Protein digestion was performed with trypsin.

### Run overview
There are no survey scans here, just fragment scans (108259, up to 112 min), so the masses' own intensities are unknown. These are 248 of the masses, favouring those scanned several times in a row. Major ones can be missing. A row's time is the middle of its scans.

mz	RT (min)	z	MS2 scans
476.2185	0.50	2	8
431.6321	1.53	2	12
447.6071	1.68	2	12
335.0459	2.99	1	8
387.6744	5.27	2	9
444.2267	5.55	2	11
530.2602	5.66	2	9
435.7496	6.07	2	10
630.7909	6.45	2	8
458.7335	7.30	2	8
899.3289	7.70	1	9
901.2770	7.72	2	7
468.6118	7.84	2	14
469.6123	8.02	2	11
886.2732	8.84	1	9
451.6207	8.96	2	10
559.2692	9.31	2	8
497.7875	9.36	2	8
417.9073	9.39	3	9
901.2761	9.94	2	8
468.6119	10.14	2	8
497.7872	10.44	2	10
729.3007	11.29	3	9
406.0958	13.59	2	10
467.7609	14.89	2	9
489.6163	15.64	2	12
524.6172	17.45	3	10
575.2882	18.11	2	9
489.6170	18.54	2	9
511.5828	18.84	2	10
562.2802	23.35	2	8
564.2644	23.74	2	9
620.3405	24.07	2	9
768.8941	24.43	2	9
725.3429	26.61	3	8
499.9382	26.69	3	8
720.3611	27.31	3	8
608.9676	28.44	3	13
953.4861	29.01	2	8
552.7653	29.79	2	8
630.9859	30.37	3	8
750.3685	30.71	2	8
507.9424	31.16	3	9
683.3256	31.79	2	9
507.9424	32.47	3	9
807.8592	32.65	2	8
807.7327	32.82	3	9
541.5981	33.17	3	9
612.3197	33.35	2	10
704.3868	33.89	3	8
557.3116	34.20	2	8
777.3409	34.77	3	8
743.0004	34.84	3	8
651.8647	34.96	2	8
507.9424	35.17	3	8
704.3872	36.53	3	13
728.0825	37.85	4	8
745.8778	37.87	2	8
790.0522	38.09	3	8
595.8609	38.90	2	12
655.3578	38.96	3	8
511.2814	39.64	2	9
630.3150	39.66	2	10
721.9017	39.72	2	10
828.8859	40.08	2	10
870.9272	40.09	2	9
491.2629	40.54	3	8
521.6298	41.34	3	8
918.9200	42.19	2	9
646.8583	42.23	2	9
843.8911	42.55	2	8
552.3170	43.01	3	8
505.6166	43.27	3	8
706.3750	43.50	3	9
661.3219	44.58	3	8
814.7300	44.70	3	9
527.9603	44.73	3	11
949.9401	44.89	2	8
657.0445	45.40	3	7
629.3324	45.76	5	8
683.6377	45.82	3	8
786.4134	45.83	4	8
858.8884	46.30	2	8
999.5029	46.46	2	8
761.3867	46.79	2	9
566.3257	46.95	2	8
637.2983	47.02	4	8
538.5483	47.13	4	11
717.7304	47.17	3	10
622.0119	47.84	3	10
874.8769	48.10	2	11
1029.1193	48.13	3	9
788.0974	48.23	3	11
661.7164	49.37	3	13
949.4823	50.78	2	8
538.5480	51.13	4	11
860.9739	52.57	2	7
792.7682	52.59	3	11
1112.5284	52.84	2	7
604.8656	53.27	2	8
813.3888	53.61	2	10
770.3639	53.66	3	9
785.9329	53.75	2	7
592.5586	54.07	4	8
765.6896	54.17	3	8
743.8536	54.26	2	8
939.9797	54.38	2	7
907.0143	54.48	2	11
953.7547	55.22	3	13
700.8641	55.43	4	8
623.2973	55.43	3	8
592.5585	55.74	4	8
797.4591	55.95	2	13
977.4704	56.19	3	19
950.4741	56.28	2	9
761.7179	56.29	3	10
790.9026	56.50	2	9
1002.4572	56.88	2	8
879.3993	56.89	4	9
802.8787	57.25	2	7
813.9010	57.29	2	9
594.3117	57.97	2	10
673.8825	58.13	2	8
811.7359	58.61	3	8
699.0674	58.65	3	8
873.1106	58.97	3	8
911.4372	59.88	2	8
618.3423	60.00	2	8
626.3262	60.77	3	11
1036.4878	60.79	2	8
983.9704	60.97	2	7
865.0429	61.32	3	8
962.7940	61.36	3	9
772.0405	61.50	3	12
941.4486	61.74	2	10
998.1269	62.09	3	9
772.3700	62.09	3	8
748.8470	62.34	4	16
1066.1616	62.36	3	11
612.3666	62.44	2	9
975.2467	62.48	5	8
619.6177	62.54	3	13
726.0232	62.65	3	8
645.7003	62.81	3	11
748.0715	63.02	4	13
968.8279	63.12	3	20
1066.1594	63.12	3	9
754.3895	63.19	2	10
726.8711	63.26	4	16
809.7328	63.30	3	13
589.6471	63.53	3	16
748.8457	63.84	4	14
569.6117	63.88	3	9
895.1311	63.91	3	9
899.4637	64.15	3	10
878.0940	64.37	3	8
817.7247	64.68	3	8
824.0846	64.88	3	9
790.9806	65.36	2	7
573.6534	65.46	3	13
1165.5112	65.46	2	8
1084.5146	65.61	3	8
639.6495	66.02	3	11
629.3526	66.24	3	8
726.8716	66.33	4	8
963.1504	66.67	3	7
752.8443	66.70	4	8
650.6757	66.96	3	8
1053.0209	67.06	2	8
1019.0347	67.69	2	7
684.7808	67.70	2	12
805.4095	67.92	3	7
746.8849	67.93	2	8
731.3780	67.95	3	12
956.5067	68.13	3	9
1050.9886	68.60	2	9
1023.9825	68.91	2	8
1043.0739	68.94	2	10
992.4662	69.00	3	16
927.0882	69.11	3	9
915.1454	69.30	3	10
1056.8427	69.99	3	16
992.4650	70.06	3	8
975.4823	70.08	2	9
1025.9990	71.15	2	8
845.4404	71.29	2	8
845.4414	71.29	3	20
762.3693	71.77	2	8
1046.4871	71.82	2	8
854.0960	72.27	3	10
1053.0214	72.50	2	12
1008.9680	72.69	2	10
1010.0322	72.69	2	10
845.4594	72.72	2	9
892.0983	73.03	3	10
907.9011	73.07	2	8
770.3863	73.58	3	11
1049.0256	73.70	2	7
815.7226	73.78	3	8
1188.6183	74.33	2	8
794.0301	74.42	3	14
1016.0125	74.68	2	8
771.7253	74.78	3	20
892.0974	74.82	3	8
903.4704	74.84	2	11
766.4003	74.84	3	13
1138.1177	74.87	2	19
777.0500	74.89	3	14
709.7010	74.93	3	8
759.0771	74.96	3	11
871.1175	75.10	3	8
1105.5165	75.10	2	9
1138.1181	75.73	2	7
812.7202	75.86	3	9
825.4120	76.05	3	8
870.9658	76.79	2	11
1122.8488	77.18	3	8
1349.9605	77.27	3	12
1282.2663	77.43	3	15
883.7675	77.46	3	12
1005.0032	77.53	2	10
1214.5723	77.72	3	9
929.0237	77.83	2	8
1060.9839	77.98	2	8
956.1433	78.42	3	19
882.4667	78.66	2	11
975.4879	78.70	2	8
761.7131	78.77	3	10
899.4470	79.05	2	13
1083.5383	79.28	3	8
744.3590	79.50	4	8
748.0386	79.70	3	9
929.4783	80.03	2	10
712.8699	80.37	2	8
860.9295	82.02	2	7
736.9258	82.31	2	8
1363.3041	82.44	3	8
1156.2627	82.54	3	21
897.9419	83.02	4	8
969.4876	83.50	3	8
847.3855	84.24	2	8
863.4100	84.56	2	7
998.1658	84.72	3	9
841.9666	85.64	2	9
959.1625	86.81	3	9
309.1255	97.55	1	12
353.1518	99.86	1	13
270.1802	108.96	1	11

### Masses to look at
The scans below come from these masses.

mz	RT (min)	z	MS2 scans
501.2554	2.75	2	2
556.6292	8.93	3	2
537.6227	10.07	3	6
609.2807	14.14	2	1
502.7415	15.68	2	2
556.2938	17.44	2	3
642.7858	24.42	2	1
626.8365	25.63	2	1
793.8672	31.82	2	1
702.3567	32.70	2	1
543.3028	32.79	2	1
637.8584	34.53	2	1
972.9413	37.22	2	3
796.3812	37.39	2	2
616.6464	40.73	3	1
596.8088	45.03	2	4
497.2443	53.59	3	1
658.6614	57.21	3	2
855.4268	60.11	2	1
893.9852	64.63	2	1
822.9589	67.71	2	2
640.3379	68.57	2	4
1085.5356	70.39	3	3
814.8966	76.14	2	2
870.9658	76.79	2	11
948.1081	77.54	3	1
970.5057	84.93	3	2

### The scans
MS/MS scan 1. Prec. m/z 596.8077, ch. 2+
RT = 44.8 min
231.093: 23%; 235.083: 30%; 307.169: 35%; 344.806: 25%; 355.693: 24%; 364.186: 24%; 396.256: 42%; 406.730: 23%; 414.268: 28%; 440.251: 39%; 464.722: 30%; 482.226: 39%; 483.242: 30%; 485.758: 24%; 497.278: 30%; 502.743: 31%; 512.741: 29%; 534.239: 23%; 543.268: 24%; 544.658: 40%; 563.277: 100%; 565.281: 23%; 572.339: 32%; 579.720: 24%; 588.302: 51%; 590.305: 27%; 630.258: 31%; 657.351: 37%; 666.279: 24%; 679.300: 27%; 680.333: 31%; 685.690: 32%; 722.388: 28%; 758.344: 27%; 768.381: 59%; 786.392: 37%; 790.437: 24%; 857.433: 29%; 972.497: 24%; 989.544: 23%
Putative peptide: GFAEGADKITAL
Chance of being right: 0.60
Alternatives: -
Peak annotations: 485.76 is y10-H2O++; 588.30 is prec-NH3++; 630.26 is b7-H2O; 758.34 is b8-H2O; 972.50 is b10-H2O

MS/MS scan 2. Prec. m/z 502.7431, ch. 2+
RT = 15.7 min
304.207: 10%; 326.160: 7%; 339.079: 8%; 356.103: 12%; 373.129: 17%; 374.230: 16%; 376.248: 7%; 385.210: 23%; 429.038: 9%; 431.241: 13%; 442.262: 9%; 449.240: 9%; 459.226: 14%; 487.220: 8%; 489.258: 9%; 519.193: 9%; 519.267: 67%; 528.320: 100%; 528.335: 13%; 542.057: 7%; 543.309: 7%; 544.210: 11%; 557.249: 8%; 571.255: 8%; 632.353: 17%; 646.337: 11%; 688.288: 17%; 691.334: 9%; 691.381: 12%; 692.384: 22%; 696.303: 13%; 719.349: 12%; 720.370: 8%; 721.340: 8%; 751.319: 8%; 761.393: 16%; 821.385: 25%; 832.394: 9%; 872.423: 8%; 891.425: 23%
Putative peptide: NEELAIC(+57.02)R
Chance of being right: 0.98
Alternatives: -
Peak annotations: 356.10 is b3-NH3; 373.13 is b3; 519.27 is y4; 557.25 is b5; 632.35 is y5; 761.39 is y6; 872.42 is y7-H2O

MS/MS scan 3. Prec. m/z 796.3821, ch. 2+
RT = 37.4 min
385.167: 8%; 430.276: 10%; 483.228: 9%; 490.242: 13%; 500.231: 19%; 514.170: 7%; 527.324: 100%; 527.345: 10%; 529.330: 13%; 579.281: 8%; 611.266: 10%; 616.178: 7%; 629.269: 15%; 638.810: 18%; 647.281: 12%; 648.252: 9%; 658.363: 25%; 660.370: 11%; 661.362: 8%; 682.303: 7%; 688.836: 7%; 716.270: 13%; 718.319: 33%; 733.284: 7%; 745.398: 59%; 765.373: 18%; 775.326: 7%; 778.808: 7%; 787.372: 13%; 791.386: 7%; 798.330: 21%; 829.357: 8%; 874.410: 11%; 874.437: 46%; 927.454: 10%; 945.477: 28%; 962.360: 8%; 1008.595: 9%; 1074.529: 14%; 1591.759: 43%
Putative peptide: SIDTTEAESMPGVVR
Chance of being right: 0.99
Alternatives: -
Peak annotations: 430.28 is y4; 500.23 is b5-H2O; 527.32 is y5; 579.28 is y11-H2O++; 629.27 is b6-H2O; 638.81 is y12++; 647.28 is b6; 658.36 is y6; 718.32 is b7; 745.40 is y7; 787.37 is prec-H2O++; 829.36 is b8-H2O; 874.44 is y8; 927.45 is y9-H2O; 945.48 is y9; 1074.53 is y10; 1591.76 is prec

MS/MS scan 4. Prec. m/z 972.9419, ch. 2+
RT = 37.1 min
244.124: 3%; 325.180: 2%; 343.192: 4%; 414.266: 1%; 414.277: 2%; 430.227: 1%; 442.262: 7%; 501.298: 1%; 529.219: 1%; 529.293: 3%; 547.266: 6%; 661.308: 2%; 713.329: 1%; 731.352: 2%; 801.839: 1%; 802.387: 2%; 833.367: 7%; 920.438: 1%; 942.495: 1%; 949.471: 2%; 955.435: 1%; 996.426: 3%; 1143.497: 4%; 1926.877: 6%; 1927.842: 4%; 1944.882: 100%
Putative peptide: VGSVVSSDAFYGDNPESSK
Chance of being right: 0.99
Alternatives: -
Peak annotations: 244.12 is b3; 325.18 is b4-H2O; 343.19 is b4; 414.27 is a5; 442.26 is b5; 501.30 is a6; 529.29 is b6; 547.27 is y5; 661.31 is y6; 713.33 is b8-H2O; 731.35 is b8; 801.84 is y15++; 802.39 is b9; 833.37 is y8; 949.47 is b10; 996.43 is y9; 1143.50 is y10

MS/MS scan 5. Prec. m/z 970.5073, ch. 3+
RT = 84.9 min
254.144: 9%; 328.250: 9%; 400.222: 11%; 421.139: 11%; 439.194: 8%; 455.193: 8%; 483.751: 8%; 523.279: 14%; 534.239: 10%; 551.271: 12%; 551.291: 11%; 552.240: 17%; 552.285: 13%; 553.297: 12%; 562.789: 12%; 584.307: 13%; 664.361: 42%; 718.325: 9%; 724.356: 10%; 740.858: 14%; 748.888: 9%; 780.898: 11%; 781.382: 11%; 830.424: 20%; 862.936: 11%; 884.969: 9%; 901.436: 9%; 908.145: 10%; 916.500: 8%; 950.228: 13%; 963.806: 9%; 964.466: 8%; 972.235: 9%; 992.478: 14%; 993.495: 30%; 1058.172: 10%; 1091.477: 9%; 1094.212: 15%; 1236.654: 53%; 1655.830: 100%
Putative peptide: SAQLGDAVQLASLPPAGDILPNKTPC(+57.02)YI
Chance of being right: 0.90
Alternatives: -
Peak annotations: 400.22 is b4; 455.19 is y3; 552.24 is y4; 553.30 is y9++; 724.36 is b8-H2O; 781.38 is y6; 884.97 is y16++; 992.48 is y8; 1236.65 is b13-H2O; 1655.83 is y15

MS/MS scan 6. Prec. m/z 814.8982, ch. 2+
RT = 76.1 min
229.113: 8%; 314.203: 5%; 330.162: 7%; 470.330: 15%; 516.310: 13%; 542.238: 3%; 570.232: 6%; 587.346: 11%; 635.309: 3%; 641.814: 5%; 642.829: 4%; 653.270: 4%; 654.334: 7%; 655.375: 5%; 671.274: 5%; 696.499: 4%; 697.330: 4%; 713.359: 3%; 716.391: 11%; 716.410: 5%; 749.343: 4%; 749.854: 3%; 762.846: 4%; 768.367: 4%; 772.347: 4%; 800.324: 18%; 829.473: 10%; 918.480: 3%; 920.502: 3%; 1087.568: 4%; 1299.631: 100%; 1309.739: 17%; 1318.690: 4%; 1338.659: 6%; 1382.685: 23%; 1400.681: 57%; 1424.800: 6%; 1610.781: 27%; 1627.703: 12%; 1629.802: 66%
Putative peptide: LDTPDEELEALIDR
Chance of being right: 0.99
Alternatives: -
Peak annotations: 229.11 is b2; 330.16 is b3; 516.31 is y4; 542.24 is b5; 587.35 is y5; 641.81 is y11-NH3++; 653.27 is b6-H2O; 716.39 is y6; 749.34 is y13-H2O++; 800.32 is b7; 829.47 is y7; 1299.63 is y11; 1400.68 is y12

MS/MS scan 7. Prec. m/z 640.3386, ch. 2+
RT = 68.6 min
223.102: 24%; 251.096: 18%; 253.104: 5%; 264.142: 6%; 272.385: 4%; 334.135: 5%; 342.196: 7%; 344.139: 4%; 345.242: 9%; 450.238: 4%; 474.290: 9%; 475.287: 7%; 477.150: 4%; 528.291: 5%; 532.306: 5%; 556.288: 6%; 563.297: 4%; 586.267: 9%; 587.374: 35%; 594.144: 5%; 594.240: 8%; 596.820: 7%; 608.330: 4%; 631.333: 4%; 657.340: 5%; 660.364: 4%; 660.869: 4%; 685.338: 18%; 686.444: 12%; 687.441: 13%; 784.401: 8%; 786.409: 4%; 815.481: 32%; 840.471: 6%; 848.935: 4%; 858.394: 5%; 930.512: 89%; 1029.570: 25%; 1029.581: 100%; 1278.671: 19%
Putative peptide: SYVDEVLEVVK
Chance of being right: 0.99
Alternatives: -
Peak annotations: 474.29 is y4; 587.37 is y5; 594.24 is b5; 596.82 is y10++; 631.33 is prec-H2O++; 686.44 is y6; 815.48 is y7; 930.51 is y8; 1029.58 is y9

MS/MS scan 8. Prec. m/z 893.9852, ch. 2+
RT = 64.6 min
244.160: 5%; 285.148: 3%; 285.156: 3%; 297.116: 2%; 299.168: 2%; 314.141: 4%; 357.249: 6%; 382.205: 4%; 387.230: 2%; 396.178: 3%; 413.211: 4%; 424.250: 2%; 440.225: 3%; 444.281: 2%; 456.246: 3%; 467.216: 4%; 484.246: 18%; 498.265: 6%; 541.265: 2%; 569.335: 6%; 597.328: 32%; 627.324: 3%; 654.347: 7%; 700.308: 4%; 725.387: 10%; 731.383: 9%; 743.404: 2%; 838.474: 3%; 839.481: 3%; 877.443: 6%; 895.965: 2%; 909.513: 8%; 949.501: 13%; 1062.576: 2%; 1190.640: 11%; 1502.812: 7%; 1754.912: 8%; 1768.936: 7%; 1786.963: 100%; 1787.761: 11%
Putative peptide: VGGAQAIGALAFGTESIPK
Chance of being right: 0.99
Alternatives: -
Peak annotations: 244.16 is y2; 285.16 is b4; 357.25 is y3; 396.18 is b5-NH3; 413.21 is b5; 444.28 is y4; 467.22 is b6-NH3; 484.25 is b6; 569.34 is a7; 597.33 is b7; 654.35 is b8; 725.39 is b9; 731.38 is y7; 743.40 is y15-NH3++; 838.47 is b10; 909.51 is b11; 949.50 is y9; 1062.58 is y10; 1190.64 is y12; 1502.81 is y15; 1786.96 is prec

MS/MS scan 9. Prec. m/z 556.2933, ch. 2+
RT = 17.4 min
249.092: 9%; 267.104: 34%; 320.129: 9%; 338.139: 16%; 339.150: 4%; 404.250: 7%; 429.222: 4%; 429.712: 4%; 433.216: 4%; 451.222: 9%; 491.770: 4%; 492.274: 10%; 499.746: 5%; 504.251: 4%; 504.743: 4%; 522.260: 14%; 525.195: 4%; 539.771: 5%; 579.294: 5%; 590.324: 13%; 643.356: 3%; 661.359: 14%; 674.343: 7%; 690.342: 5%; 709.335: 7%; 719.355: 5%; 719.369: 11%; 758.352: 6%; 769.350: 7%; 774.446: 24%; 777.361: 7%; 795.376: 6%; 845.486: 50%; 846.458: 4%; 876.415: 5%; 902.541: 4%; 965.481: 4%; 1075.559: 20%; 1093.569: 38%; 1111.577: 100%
Putative peptide: EHAIAWSVAK
Chance of being right: 0.99
Alternatives: -
Peak annotations: 249.09 is b2-H2O; 267.10 is b2; 320.13 is b3-H2O; 338.14 is b3; 404.25 is y4; 433.22 is b4-H2O; 451.22 is b4; 491.77 is y9++; 504.25 is b5-H2O; 522.26 is b5; 590.32 is y5; 643.36 is y6-H2O; 661.36 is y6; 690.34 is b6-H2O; 774.45 is y7; 777.36 is b7-H2O; 795.38 is b7; 845.49 is y8; 876.42 is b8-H2O; 965.48 is b9; 1111.58 is prec

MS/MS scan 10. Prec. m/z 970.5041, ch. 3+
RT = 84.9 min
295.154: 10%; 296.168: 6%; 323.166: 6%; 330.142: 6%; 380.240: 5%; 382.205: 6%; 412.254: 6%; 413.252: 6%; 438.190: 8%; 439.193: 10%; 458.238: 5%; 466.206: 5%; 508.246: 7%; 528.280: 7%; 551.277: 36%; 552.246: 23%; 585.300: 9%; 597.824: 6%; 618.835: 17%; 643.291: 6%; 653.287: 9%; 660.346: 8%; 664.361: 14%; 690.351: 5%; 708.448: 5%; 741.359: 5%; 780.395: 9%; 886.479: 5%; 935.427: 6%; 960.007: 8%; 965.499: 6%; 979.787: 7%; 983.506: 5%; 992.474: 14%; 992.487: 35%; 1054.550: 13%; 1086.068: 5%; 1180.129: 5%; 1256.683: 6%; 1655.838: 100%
Same precursor as scan 5 and at about the same time. The peaks in common include scan 5's y4, y8 and y15.
Putative peptide: SAQLGDAVQLASLPPAGDILPNKTPC(+57.02)YI
Chance of being right: 0.60
Alternatives: -
Peak annotations: 382.21 is b4-H2O; 412.25 is int AVQL; 551.28 is int PPAGDI; 552.25 is y4; 653.29 is y5; 965.50 is b10-H2O; 983.51 is b10; 992.49 is y8; 1054.55 is b11; 1655.84 is y15

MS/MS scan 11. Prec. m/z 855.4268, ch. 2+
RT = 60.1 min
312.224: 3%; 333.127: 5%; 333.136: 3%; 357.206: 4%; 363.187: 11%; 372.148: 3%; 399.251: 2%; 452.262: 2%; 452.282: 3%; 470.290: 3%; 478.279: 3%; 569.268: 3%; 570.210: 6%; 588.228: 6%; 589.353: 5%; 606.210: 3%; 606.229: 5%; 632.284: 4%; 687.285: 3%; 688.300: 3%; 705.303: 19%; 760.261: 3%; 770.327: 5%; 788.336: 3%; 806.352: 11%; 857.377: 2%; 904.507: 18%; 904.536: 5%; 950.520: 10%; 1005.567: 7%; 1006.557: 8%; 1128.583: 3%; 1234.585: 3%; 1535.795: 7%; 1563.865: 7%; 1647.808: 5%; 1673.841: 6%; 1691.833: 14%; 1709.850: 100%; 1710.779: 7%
Putative peptide: SSGTGSEVTPFAIITDK
Chance of being right: 0.99
Alternatives: -
Peak annotations: 333.14 is b4; 363.19 is y3; 372.15 is b5-H2O; 588.23 is b7-H2O; 589.35 is y5; 606.23 is b7; 687.29 is b8-H2O; 705.30 is b8; 788.34 is b9-H2O; 806.35 is b9; 904.51 is y8; 1005.57 is y9; 1234.59 is b13; 1535.80 is y15; 1709.85 is prec

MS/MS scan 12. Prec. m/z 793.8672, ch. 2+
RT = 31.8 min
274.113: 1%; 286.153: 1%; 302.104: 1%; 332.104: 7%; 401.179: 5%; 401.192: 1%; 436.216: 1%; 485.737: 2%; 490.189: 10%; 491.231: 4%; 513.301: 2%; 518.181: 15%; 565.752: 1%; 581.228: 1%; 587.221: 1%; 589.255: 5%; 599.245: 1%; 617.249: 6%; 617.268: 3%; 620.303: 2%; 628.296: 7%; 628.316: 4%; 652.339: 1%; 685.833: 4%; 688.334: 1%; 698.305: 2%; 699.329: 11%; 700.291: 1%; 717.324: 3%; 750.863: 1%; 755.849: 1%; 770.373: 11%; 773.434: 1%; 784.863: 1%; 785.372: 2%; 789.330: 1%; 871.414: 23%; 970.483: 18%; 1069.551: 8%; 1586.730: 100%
Putative peptide: SEDWVVTAAHC(+57.02)GVR
Chance of being right: 0.99
Alternatives: -
Peak annotations: 286.15 is int WV; 332.10 is b3; 401.18 is int DWV; 436.22 is y8++; 485.74 is y9++; 490.19 is a4; 491.23 is y4; 518.18 is b4; 589.26 is a5; 599.25 is b5-H2O; 617.25 is b5; 628.30 is y5; 628.32 is y11++; 685.83 is y12++; 698.31 is b6-H2O; 699.33 is y6; 770.37 is y7; 784.86 is prec-H2O++; 785.37 is prec-NH3++; 871.41 is y8; 970.48 is y9; 1069.55 is y10; 1586.73 is prec

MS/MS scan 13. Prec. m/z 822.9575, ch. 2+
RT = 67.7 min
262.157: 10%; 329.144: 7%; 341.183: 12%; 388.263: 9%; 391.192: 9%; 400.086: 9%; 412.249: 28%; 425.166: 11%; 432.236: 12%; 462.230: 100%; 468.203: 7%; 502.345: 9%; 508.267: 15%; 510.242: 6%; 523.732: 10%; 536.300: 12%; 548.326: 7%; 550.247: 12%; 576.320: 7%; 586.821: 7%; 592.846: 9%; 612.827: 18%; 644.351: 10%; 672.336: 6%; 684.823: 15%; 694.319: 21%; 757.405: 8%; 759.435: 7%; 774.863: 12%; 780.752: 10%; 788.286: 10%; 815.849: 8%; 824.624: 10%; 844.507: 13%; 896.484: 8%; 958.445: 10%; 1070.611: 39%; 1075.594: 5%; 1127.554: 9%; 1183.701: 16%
Putative peptide: NIYALPETEILIQK
Chance of being right: 0.80
Alternatives: -
Peak annotations: 388.26 is y3; 391.19 is b3; 462.23 is b4; 844.51 is y7; 1070.61 is y9; 1127.55 is b10-NH3; 1183.70 is y10

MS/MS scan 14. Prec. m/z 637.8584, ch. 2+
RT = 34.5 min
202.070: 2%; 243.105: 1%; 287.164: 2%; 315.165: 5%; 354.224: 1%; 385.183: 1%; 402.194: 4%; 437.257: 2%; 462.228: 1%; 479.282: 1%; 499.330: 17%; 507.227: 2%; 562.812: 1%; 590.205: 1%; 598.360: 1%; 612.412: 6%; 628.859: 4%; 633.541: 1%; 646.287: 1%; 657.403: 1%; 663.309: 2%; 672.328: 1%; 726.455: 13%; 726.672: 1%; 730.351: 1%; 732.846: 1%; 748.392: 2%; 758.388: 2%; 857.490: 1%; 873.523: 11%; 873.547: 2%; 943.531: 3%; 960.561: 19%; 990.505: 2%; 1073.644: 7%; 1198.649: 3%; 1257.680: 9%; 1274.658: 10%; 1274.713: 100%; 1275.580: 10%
Putative peptide: SNISFNLPVRK
Chance of being right: 0.99
Alternatives: -
Peak annotations: 287.16 is a3; 315.17 is b3; 402.19 is b4; 437.26 is y7++; 462.23 is int NISF; 499.33 is y4; 612.41 is y5; 628.86 is prec-H2O++; 646.29 is b6-NH3; 663.31 is b6; 726.46 is y6; 758.39 is b7-H2O; 873.52 is y7; 943.53 is y8-NH3; 960.56 is y8; 1073.64 is y9; 1274.71 is prec

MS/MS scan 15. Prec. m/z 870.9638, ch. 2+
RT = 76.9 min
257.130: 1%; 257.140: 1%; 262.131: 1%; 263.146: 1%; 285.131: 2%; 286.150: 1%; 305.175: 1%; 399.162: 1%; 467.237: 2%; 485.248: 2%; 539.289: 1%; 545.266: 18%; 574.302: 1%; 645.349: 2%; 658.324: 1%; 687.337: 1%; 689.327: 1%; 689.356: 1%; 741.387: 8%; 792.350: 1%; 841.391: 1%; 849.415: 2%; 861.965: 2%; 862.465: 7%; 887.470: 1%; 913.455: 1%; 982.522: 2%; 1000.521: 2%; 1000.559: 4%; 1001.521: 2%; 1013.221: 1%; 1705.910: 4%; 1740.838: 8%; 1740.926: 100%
Putative peptide: HFSITTSLIPVPWDK
Chance of being right: 0.85
Alternatives: HFSISTTLIPVPWDK (confidence 0.05)
Another sequence also explains some of the peaks.
Peak annotations, taking the likeliest candidate: 257.14 is a2; 285.13 is b2; 399.16 is int PWD; 467.24 is b4-H2O; 485.25 is b4; 545.27 is y4; 687.34 is b6; 741.39 is y6; 861.97 is prec-H2O++; 862.47 is prec-NH3++; 887.47 is b8; 982.52 is b9-H2O; 1000.56 is b9; 1740.93 is prec

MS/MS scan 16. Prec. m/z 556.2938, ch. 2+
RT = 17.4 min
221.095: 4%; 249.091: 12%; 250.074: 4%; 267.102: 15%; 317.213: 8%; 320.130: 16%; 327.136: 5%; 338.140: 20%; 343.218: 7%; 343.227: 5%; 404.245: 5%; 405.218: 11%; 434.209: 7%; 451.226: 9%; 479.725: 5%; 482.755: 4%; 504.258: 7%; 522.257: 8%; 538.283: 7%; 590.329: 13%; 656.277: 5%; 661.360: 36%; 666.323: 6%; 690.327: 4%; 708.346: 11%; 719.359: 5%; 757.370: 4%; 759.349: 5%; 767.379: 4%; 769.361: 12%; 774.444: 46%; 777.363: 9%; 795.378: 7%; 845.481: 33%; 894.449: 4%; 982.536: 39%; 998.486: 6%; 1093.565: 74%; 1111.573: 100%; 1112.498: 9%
The same precursor as scan 9 and at about the same time. Recurring here: that scan's b4, b5, b7, y4, y5, y6, y7 and y8.
Putative peptide: EHAIAWSVAK
Chance of being right: 0.99
Alternatives: -
Peak annotations: 267.10 is b2; 317.21 is y3; 320.13 is b3-H2O; 338.14 is b3; 404.25 is y4; 451.23 is b4; 504.26 is b5-H2O; 522.26 is b5; 590.33 is y5; 661.36 is y6; 690.33 is b6-H2O; 708.35 is b6; 767.38 is a7; 774.44 is y7; 777.36 is b7-H2O; 795.38 is b7; 845.48 is y8; 894.45 is b8; 982.54 is y9; 1111.57 is prec

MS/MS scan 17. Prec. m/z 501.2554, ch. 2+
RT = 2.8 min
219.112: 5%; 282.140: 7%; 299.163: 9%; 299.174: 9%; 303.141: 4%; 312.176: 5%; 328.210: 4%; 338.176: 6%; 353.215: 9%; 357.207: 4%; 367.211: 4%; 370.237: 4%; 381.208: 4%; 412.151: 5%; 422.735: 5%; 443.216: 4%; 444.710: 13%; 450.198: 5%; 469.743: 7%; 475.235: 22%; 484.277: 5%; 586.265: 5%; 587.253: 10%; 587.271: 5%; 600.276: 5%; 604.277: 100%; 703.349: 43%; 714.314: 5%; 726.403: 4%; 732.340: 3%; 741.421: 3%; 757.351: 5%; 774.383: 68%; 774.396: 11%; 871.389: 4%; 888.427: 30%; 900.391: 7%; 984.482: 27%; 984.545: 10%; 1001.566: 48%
Putative peptide: LNAVEYHR
Chance of being right: 0.98
Alternatives: -
Peak annotations: 282.14 is b3-NH3; 299.17 is b3; 312.18 is y2; 381.21 is b4-NH3; 444.71 is y7++; 475.24 is y3; 586.27 is y4-H2O; 587.25 is y4-NH3; 604.28 is y4; 703.35 is y5; 757.35 is y6-NH3; 774.40 is y6; 871.39 is y7-NH3; 888.43 is y7

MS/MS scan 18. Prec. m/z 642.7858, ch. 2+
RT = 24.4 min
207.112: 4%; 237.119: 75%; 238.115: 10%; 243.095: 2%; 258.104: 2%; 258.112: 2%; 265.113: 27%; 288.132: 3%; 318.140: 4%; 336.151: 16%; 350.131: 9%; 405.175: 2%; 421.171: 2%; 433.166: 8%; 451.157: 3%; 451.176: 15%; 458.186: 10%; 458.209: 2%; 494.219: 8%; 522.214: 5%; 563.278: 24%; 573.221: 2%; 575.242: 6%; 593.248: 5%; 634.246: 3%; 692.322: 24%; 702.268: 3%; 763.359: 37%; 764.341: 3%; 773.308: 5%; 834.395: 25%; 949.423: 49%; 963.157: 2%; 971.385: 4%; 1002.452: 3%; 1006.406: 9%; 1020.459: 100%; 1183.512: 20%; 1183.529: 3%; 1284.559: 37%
Putative peptide: TYADAAEWETK
Chance of being right: 0.99
Alternatives: -
Peak annotations: 237.12 is a2; 265.11 is b2; 318.14 is b3-H2O; 336.15 is b3; 350.13 is int YAD; 421.17 is int YADA; 433.17 is b4-H2O; 451.18 is b4; 494.22 is a5; 522.21 is b5; 563.28 is y4; 575.24 is b6-H2O; 593.25 is b6; 692.32 is y5; 763.36 is y6; 834.40 is y7; 949.42 is y8; 1002.45 is y9-H2O; 1020.46 is y9; 1183.53 is y10; 1284.56 is prec

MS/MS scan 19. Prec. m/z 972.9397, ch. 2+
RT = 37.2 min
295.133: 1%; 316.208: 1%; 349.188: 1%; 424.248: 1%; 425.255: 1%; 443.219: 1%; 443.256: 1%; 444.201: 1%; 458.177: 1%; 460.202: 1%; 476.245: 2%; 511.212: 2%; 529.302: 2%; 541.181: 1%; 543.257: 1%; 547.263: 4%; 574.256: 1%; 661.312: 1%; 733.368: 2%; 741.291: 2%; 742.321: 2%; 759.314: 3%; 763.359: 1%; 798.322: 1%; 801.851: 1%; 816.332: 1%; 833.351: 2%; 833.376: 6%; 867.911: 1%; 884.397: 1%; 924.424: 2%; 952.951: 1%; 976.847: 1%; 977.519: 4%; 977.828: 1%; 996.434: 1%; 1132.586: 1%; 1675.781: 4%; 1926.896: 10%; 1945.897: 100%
The same precursor as scan 4 and at about the same time. Recurring here: scan 4's b6, y5, y6, y8, y9 and y15++.
Putative peptide: VGSVVSSDAFYGDNPESSK
Chance of being right: 0.90
Alternatives: -
Peak annotations: 424.25 is b5-H2O; 529.30 is b6; 547.26 is y5; 661.31 is y6; 759.31 is y7-NH3; 801.85 is y15++; 816.33 is y8-NH3; 833.38 is y8; 996.43 is y9

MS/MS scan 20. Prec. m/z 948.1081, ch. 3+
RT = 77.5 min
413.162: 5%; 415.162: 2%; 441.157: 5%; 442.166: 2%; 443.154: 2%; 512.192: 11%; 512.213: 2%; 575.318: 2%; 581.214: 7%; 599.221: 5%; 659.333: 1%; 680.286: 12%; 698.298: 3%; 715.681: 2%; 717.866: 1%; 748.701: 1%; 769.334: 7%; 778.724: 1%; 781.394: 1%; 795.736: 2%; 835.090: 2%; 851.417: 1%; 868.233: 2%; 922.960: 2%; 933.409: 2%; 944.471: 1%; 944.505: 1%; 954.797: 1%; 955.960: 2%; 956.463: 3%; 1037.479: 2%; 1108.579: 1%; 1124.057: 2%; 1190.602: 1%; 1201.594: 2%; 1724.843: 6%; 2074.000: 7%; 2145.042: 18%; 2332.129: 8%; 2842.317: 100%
Putative peptide: (-17.03)-QDDVASVAYWYQTHPHAPFAPLMSK
Chance of being right: 0.90
Alternatives: -
Peak annotations: 413.16 is a4; 441.16 is b4; 512.19 is b5; 575.32 is y5; 581.21 is b6-H2O; 599.22 is b6; 680.29 is b7-H2O; 698.30 is b7; 769.33 is b8; 781.39 is y14++; 944.51 is y9-NH3; 955.96 is y16++; 956.46 is y16++ isotope; 1037.48 is y17++; 1201.59 is y21++; 1724.84 is y15; 2074.00 is y17; 2145.04 is y18; 2842.32 is prec

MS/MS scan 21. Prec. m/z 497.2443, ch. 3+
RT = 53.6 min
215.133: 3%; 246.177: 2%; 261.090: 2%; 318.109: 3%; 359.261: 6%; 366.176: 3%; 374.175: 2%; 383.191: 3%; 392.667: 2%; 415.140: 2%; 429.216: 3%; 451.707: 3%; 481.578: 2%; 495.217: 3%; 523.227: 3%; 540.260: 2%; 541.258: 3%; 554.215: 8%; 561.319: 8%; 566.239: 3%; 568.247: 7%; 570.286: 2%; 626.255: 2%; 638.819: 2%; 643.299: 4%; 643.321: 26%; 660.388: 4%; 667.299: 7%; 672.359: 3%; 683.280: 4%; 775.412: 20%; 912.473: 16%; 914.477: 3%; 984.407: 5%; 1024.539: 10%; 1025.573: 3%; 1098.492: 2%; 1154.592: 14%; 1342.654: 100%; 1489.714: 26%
Putative peptide: FGMELHDVSDIVK
Chance of being right: 0.99
Alternatives: -
Peak annotations: 246.18 is y2; 261.09 is int ME; 318.11 is int GME; 359.26 is y3; 366.18 is int LHD; 429.22 is y11+++; 495.22 is int ELHD; 561.32 is y5; 566.24 is b10++; 643.32 is y11++; 660.39 is y6; 775.41 is y7; 912.47 is y8; 1154.59 is y10; 1342.65 is y12; 1489.71 is prec

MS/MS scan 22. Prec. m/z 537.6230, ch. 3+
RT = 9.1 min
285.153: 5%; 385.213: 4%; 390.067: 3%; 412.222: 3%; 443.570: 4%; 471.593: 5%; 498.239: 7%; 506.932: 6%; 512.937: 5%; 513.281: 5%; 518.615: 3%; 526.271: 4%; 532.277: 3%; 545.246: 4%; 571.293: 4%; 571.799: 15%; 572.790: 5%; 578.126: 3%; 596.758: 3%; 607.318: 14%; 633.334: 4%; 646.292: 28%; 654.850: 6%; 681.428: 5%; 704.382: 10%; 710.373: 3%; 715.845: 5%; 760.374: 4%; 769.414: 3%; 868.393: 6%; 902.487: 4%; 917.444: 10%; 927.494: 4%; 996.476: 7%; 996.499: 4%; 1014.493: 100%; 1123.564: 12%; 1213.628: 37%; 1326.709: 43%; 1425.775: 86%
Putative peptide: GQVLAKPGTLTC(+57.02)HTK
Chance of being right: 0.99
Alternatives: -
Peak annotations: 285.15 is b3; 385.21 is y3; 518.62 is y14+++; 545.25 is y4; 571.80 is y10++; 607.32 is y11++; 646.29 is y5; 654.85 is y12-H2O++; 704.38 is y13-H2O++; 917.44 is y8; 1014.49 is y9; 1213.63 is y11; 1326.71 is y12; 1425.78 is y13

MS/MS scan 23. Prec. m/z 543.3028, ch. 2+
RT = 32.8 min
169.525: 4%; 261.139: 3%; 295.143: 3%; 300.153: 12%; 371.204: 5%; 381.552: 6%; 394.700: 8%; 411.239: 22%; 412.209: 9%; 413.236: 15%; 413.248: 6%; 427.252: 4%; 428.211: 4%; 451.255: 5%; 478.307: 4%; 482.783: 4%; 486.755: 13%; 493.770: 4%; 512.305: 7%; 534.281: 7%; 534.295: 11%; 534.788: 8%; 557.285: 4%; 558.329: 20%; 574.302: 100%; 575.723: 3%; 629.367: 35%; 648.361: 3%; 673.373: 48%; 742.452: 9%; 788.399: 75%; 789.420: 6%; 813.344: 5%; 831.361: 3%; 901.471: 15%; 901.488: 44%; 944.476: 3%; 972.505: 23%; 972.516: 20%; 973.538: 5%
Putative peptide: LALDVYVHR
Chance of being right: 0.99
Alternatives: -
Peak annotations: 295.14 is y2-NH3; 300.15 is int ALD; 394.70 is y6++; 411.24 is y3; 413.24 is b4; 451.26 is y7++; 486.76 is y8++; 512.31 is b5; 534.30 is prec-H2O++; 534.79 is prec-NH3++; 557.29 is y4-NH3; 574.30 is y4; 673.37 is y5; 788.40 is y6; 901.49 is y7; 972.52 is y8

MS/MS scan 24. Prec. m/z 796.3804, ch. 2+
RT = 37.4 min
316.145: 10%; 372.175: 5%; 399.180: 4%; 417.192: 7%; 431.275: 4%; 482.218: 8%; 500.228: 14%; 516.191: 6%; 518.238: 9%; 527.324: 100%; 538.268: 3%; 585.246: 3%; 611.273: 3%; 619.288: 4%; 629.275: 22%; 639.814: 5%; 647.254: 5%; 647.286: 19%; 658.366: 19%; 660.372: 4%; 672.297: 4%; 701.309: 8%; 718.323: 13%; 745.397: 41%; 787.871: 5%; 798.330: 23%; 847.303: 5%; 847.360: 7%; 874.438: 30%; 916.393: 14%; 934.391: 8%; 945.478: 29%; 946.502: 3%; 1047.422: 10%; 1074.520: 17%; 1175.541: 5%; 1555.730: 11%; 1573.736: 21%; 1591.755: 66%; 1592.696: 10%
The same precursor as scan 3 and at about the same time. The peaks in common include that scan's b6, b7, y5, y6, y7, y8, y9 and y10.
Putative peptide: SIDTTEAESMPGVVR
Chance of being right: 0.99
Alternatives: -
Peak annotations: 316.15 is b3; 399.18 is b4-H2O; 417.19 is b4; 500.23 is b5-H2O; 518.24 is b5; 527.32 is y5; 619.29 is a6; 629.28 is b6-H2O; 647.29 is b6; 658.37 is y6; 718.32 is b7; 745.40 is y7; 787.87 is prec-NH3++; 847.36 is b8; 874.44 is y8; 916.39 is b9-H2O; 934.39 is b9; 945.48 is y9; 1047.42 is b10-H2O; 1074.52 is y10; 1175.54 is y11; 1591.76 is prec

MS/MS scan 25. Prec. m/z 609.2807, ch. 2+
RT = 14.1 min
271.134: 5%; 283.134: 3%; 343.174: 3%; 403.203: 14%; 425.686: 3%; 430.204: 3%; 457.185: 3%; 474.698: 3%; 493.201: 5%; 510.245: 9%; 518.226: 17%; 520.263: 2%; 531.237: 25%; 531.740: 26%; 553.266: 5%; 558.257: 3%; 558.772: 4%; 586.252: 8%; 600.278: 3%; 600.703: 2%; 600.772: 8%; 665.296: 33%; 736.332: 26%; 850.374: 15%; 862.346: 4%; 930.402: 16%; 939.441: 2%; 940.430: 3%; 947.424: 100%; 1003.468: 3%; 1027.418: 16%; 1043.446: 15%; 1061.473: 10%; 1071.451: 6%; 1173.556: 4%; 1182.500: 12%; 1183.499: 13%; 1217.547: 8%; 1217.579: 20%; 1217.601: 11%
Putative peptide: GVNPNAFDGRGN
Chance of being right: 0.99
Alternatives: -
Peak annotations: 271.13 is b3; 403.20 is y4; 425.69 is y8++; 430.20 is int PNAF; 518.23 is y5; 531.24 is y10++; 531.74 is y10++ isotope; 553.27 is b6; 600.28 is prec-H2O++; 600.77 is prec-NH3++; 665.30 is y6; 736.33 is y7; 850.37 is y8; 930.40 is y9-NH3; 947.42 is y9; 1043.45 is y10-H2O; 1061.47 is y10

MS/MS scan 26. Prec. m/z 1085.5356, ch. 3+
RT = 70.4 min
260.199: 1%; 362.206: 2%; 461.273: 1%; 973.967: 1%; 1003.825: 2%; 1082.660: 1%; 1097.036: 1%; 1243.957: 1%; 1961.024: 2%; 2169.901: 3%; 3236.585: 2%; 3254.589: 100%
Putative peptide: TFIVTNEDGSETPRVDSIETPDDYTLVIK
Chance of being right: 0.60
Alternatives: -
Peak annotations: 260.20 is y2; 362.21 is b3; 461.27 is b4; 1961.02 is y17; 3254.59 is prec

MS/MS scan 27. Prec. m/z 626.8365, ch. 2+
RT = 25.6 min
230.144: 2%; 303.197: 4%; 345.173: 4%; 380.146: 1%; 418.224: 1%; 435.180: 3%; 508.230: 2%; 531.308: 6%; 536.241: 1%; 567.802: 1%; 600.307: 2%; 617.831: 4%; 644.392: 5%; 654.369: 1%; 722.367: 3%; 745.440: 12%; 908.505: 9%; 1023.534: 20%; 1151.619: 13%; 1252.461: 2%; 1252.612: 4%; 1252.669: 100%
Putative peptide: TKDYTILDGVK
Chance of being right: 0.99
Alternatives: -
Peak annotations: 230.14 is b2; 303.20 is y3; 345.17 is b3; 418.22 is y4; 508.23 is b4; 531.31 is y5; 567.80 is y10-NH3++; 617.83 is prec-H2O++; 644.39 is y6; 722.37 is b6; 745.44 is y7; 908.51 is y8; 1023.53 is y9; 1151.62 is y10; 1252.67 is prec

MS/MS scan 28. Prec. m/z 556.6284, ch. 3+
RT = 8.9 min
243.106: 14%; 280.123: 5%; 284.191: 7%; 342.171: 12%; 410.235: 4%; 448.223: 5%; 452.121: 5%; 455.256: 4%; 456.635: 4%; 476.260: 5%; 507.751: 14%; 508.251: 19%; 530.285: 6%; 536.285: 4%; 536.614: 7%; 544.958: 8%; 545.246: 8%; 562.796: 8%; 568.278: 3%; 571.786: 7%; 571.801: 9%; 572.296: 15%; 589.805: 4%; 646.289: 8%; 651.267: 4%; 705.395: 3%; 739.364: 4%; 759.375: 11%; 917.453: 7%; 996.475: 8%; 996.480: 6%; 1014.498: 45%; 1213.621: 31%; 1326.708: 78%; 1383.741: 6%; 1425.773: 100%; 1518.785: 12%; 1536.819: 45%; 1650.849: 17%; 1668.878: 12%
Relative to scan 22, this peptide measures about 57.02 Da heavier. Recurring here: that scan's y4, y5, y8, y9, y10++, y11, y12 and y13. Shifted by that mass: scan 22's b3 to 342.17.
Putative peptide: (+57.02)-GQVLAKPGTLTC(+57.02)HTK
Chance of being right: 0.70
Alternatives: -
Peak annotations: 243.11 is b2; 342.17 is b3; 455.26 is b4; 507.75 is y9++; 545.25 is y4; 562.80 is y10-H2O++; 571.80 is y10++; 646.29 is y5; 759.38 is y6; 917.45 is y8; 996.48 is y9-H2O; 1014.50 is y9; 1213.62 is y11; 1326.71 is y12; 1425.77 is y13; 1536.82 is y14-NH3

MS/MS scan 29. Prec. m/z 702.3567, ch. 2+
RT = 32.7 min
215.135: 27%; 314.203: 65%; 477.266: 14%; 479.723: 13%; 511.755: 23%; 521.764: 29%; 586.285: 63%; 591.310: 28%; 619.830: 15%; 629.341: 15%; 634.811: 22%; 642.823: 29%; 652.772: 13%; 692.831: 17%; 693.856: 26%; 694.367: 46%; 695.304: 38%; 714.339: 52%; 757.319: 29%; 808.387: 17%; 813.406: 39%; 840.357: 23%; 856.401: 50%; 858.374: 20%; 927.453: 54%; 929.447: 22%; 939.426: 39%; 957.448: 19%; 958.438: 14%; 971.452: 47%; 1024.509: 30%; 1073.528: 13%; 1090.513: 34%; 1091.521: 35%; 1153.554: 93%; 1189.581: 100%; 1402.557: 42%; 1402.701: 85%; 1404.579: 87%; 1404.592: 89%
Putative peptide: TIVYNVNHETLT
Chance of being right: 0.99
Alternatives: -
Peak annotations: 215.14 is b2; 314.20 is b3; 477.27 is b4; 586.29 is b10++; 591.31 is b5; 642.82 is b11++; 693.86 is prec-NH3++; 714.34 is y6; 813.41 is y7; 927.45 is y8; 1090.51 is y9; 1091.52 is y9 isotope; 1153.55 is b10-H2O; 1189.58 is y10

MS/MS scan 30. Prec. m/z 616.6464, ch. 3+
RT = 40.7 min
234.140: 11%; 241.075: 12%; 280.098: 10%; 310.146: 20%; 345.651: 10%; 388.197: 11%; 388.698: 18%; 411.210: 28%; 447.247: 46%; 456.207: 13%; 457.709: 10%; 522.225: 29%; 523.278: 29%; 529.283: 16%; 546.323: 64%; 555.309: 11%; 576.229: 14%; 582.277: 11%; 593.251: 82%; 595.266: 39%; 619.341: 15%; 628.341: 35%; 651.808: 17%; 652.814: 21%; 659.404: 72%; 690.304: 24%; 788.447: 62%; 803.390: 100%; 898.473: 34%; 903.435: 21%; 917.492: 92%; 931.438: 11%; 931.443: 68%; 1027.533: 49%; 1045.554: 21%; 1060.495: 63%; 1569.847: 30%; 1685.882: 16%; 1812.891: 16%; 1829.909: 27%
Putative peptide: YDKDAPLQEELVNVSK
Chance of being right: 0.99
Alternatives: -
Peak annotations: 234.14 is y2; 345.65 is b6++; 447.25 is y4; 457.71 is b8-NH3++; 522.23 is b4; 523.28 is y9++; 546.32 is y5; 576.23 is b5-NH3; 593.25 is b5; 595.27 is b10++; 619.34 is y11-H2O++; 628.34 is y11++; 651.81 is b11++; 659.40 is y6; 690.30 is b6; 788.45 is y7; 803.39 is b7; 917.49 is y8; 931.44 is b8; 1027.53 is y9-H2O; 1045.55 is y9; 1060.50 is b9; 1569.85 is y14

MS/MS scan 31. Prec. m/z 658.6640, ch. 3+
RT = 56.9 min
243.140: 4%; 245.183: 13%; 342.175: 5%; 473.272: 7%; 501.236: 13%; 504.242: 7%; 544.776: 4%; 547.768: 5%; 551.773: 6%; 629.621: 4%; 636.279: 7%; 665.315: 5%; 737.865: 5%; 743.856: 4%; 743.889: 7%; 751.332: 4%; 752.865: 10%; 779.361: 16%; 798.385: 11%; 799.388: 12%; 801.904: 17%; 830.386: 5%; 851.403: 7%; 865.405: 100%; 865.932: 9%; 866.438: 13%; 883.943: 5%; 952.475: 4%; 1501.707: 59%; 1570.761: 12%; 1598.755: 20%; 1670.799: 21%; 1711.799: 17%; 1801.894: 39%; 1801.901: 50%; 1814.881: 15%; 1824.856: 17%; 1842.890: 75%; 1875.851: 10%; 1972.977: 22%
Putative peptide: ATAQTDNVHRPFYPMLI
Chance of being right: 0.99
Alternatives: -
Peak annotations: 245.18 is y2; 473.27 is y4; 547.77 is b10++; 636.28 is int PFYPM; 801.90 is y13++; 865.41 is b15++; 865.93 is y14++; 866.44 is y14++ isotope; 1501.71 is b13; 1570.76 is a14; 1598.76 is b14; 1711.80 is b15-H2O; 1801.90 is y15; 1814.88 is a16; 1824.86 is b16-H2O; 1842.89 is b16

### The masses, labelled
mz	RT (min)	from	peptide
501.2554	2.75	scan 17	LNAVEYHR
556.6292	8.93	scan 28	(+57.02)-GQVLAKPGTLTC(+57.02)HTK (uncertain)
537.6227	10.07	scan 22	GQVLAKPGTLTC(+57.02)HTK
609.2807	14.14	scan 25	GVNPNAFDGRGN
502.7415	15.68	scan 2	NEELAIC(+57.02)R
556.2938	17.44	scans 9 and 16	EHAIAWSVAK
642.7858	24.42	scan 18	TYADAAEWETK
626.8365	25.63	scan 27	TKDYTILDGVK
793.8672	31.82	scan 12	SEDWVVTAAHC(+57.02)GVR
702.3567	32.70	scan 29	TIVYNVNHETLT
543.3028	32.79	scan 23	LALDVYVHR
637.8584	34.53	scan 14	SNISFNLPVRK
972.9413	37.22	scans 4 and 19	VGSVVSSDAFYGDNPESSK
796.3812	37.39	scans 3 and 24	SIDTTEAESMPGVVR
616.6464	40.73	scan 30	YDKDAPLQEELVNVSK
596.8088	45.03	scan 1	GFAEGADKITAL (uncertain)
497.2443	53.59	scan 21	FGMELHDVSDIVK
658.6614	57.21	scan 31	ATAQTDNVHRPFYPMLI
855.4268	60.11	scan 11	SSGTGSEVTPFAIITDK
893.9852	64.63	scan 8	VGGAQAIGALAFGTESIPK
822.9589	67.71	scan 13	NIYALPETEILIQK (uncertain)
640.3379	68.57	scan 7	SYVDEVLEVVK
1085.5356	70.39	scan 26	TFIVTNEDGSETPRVDSIETPDDYTLVIK (uncertain)
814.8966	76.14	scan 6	LDTPDEELEALIDR
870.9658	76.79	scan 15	HFSITTSLIPVPWDK
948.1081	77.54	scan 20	(-17.03)-QDDVASVAYWYQTHPHAPFAPLMSK
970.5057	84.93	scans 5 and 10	SAQLGDAVQLASLPPAGDILPNKTPC(+57.02)YI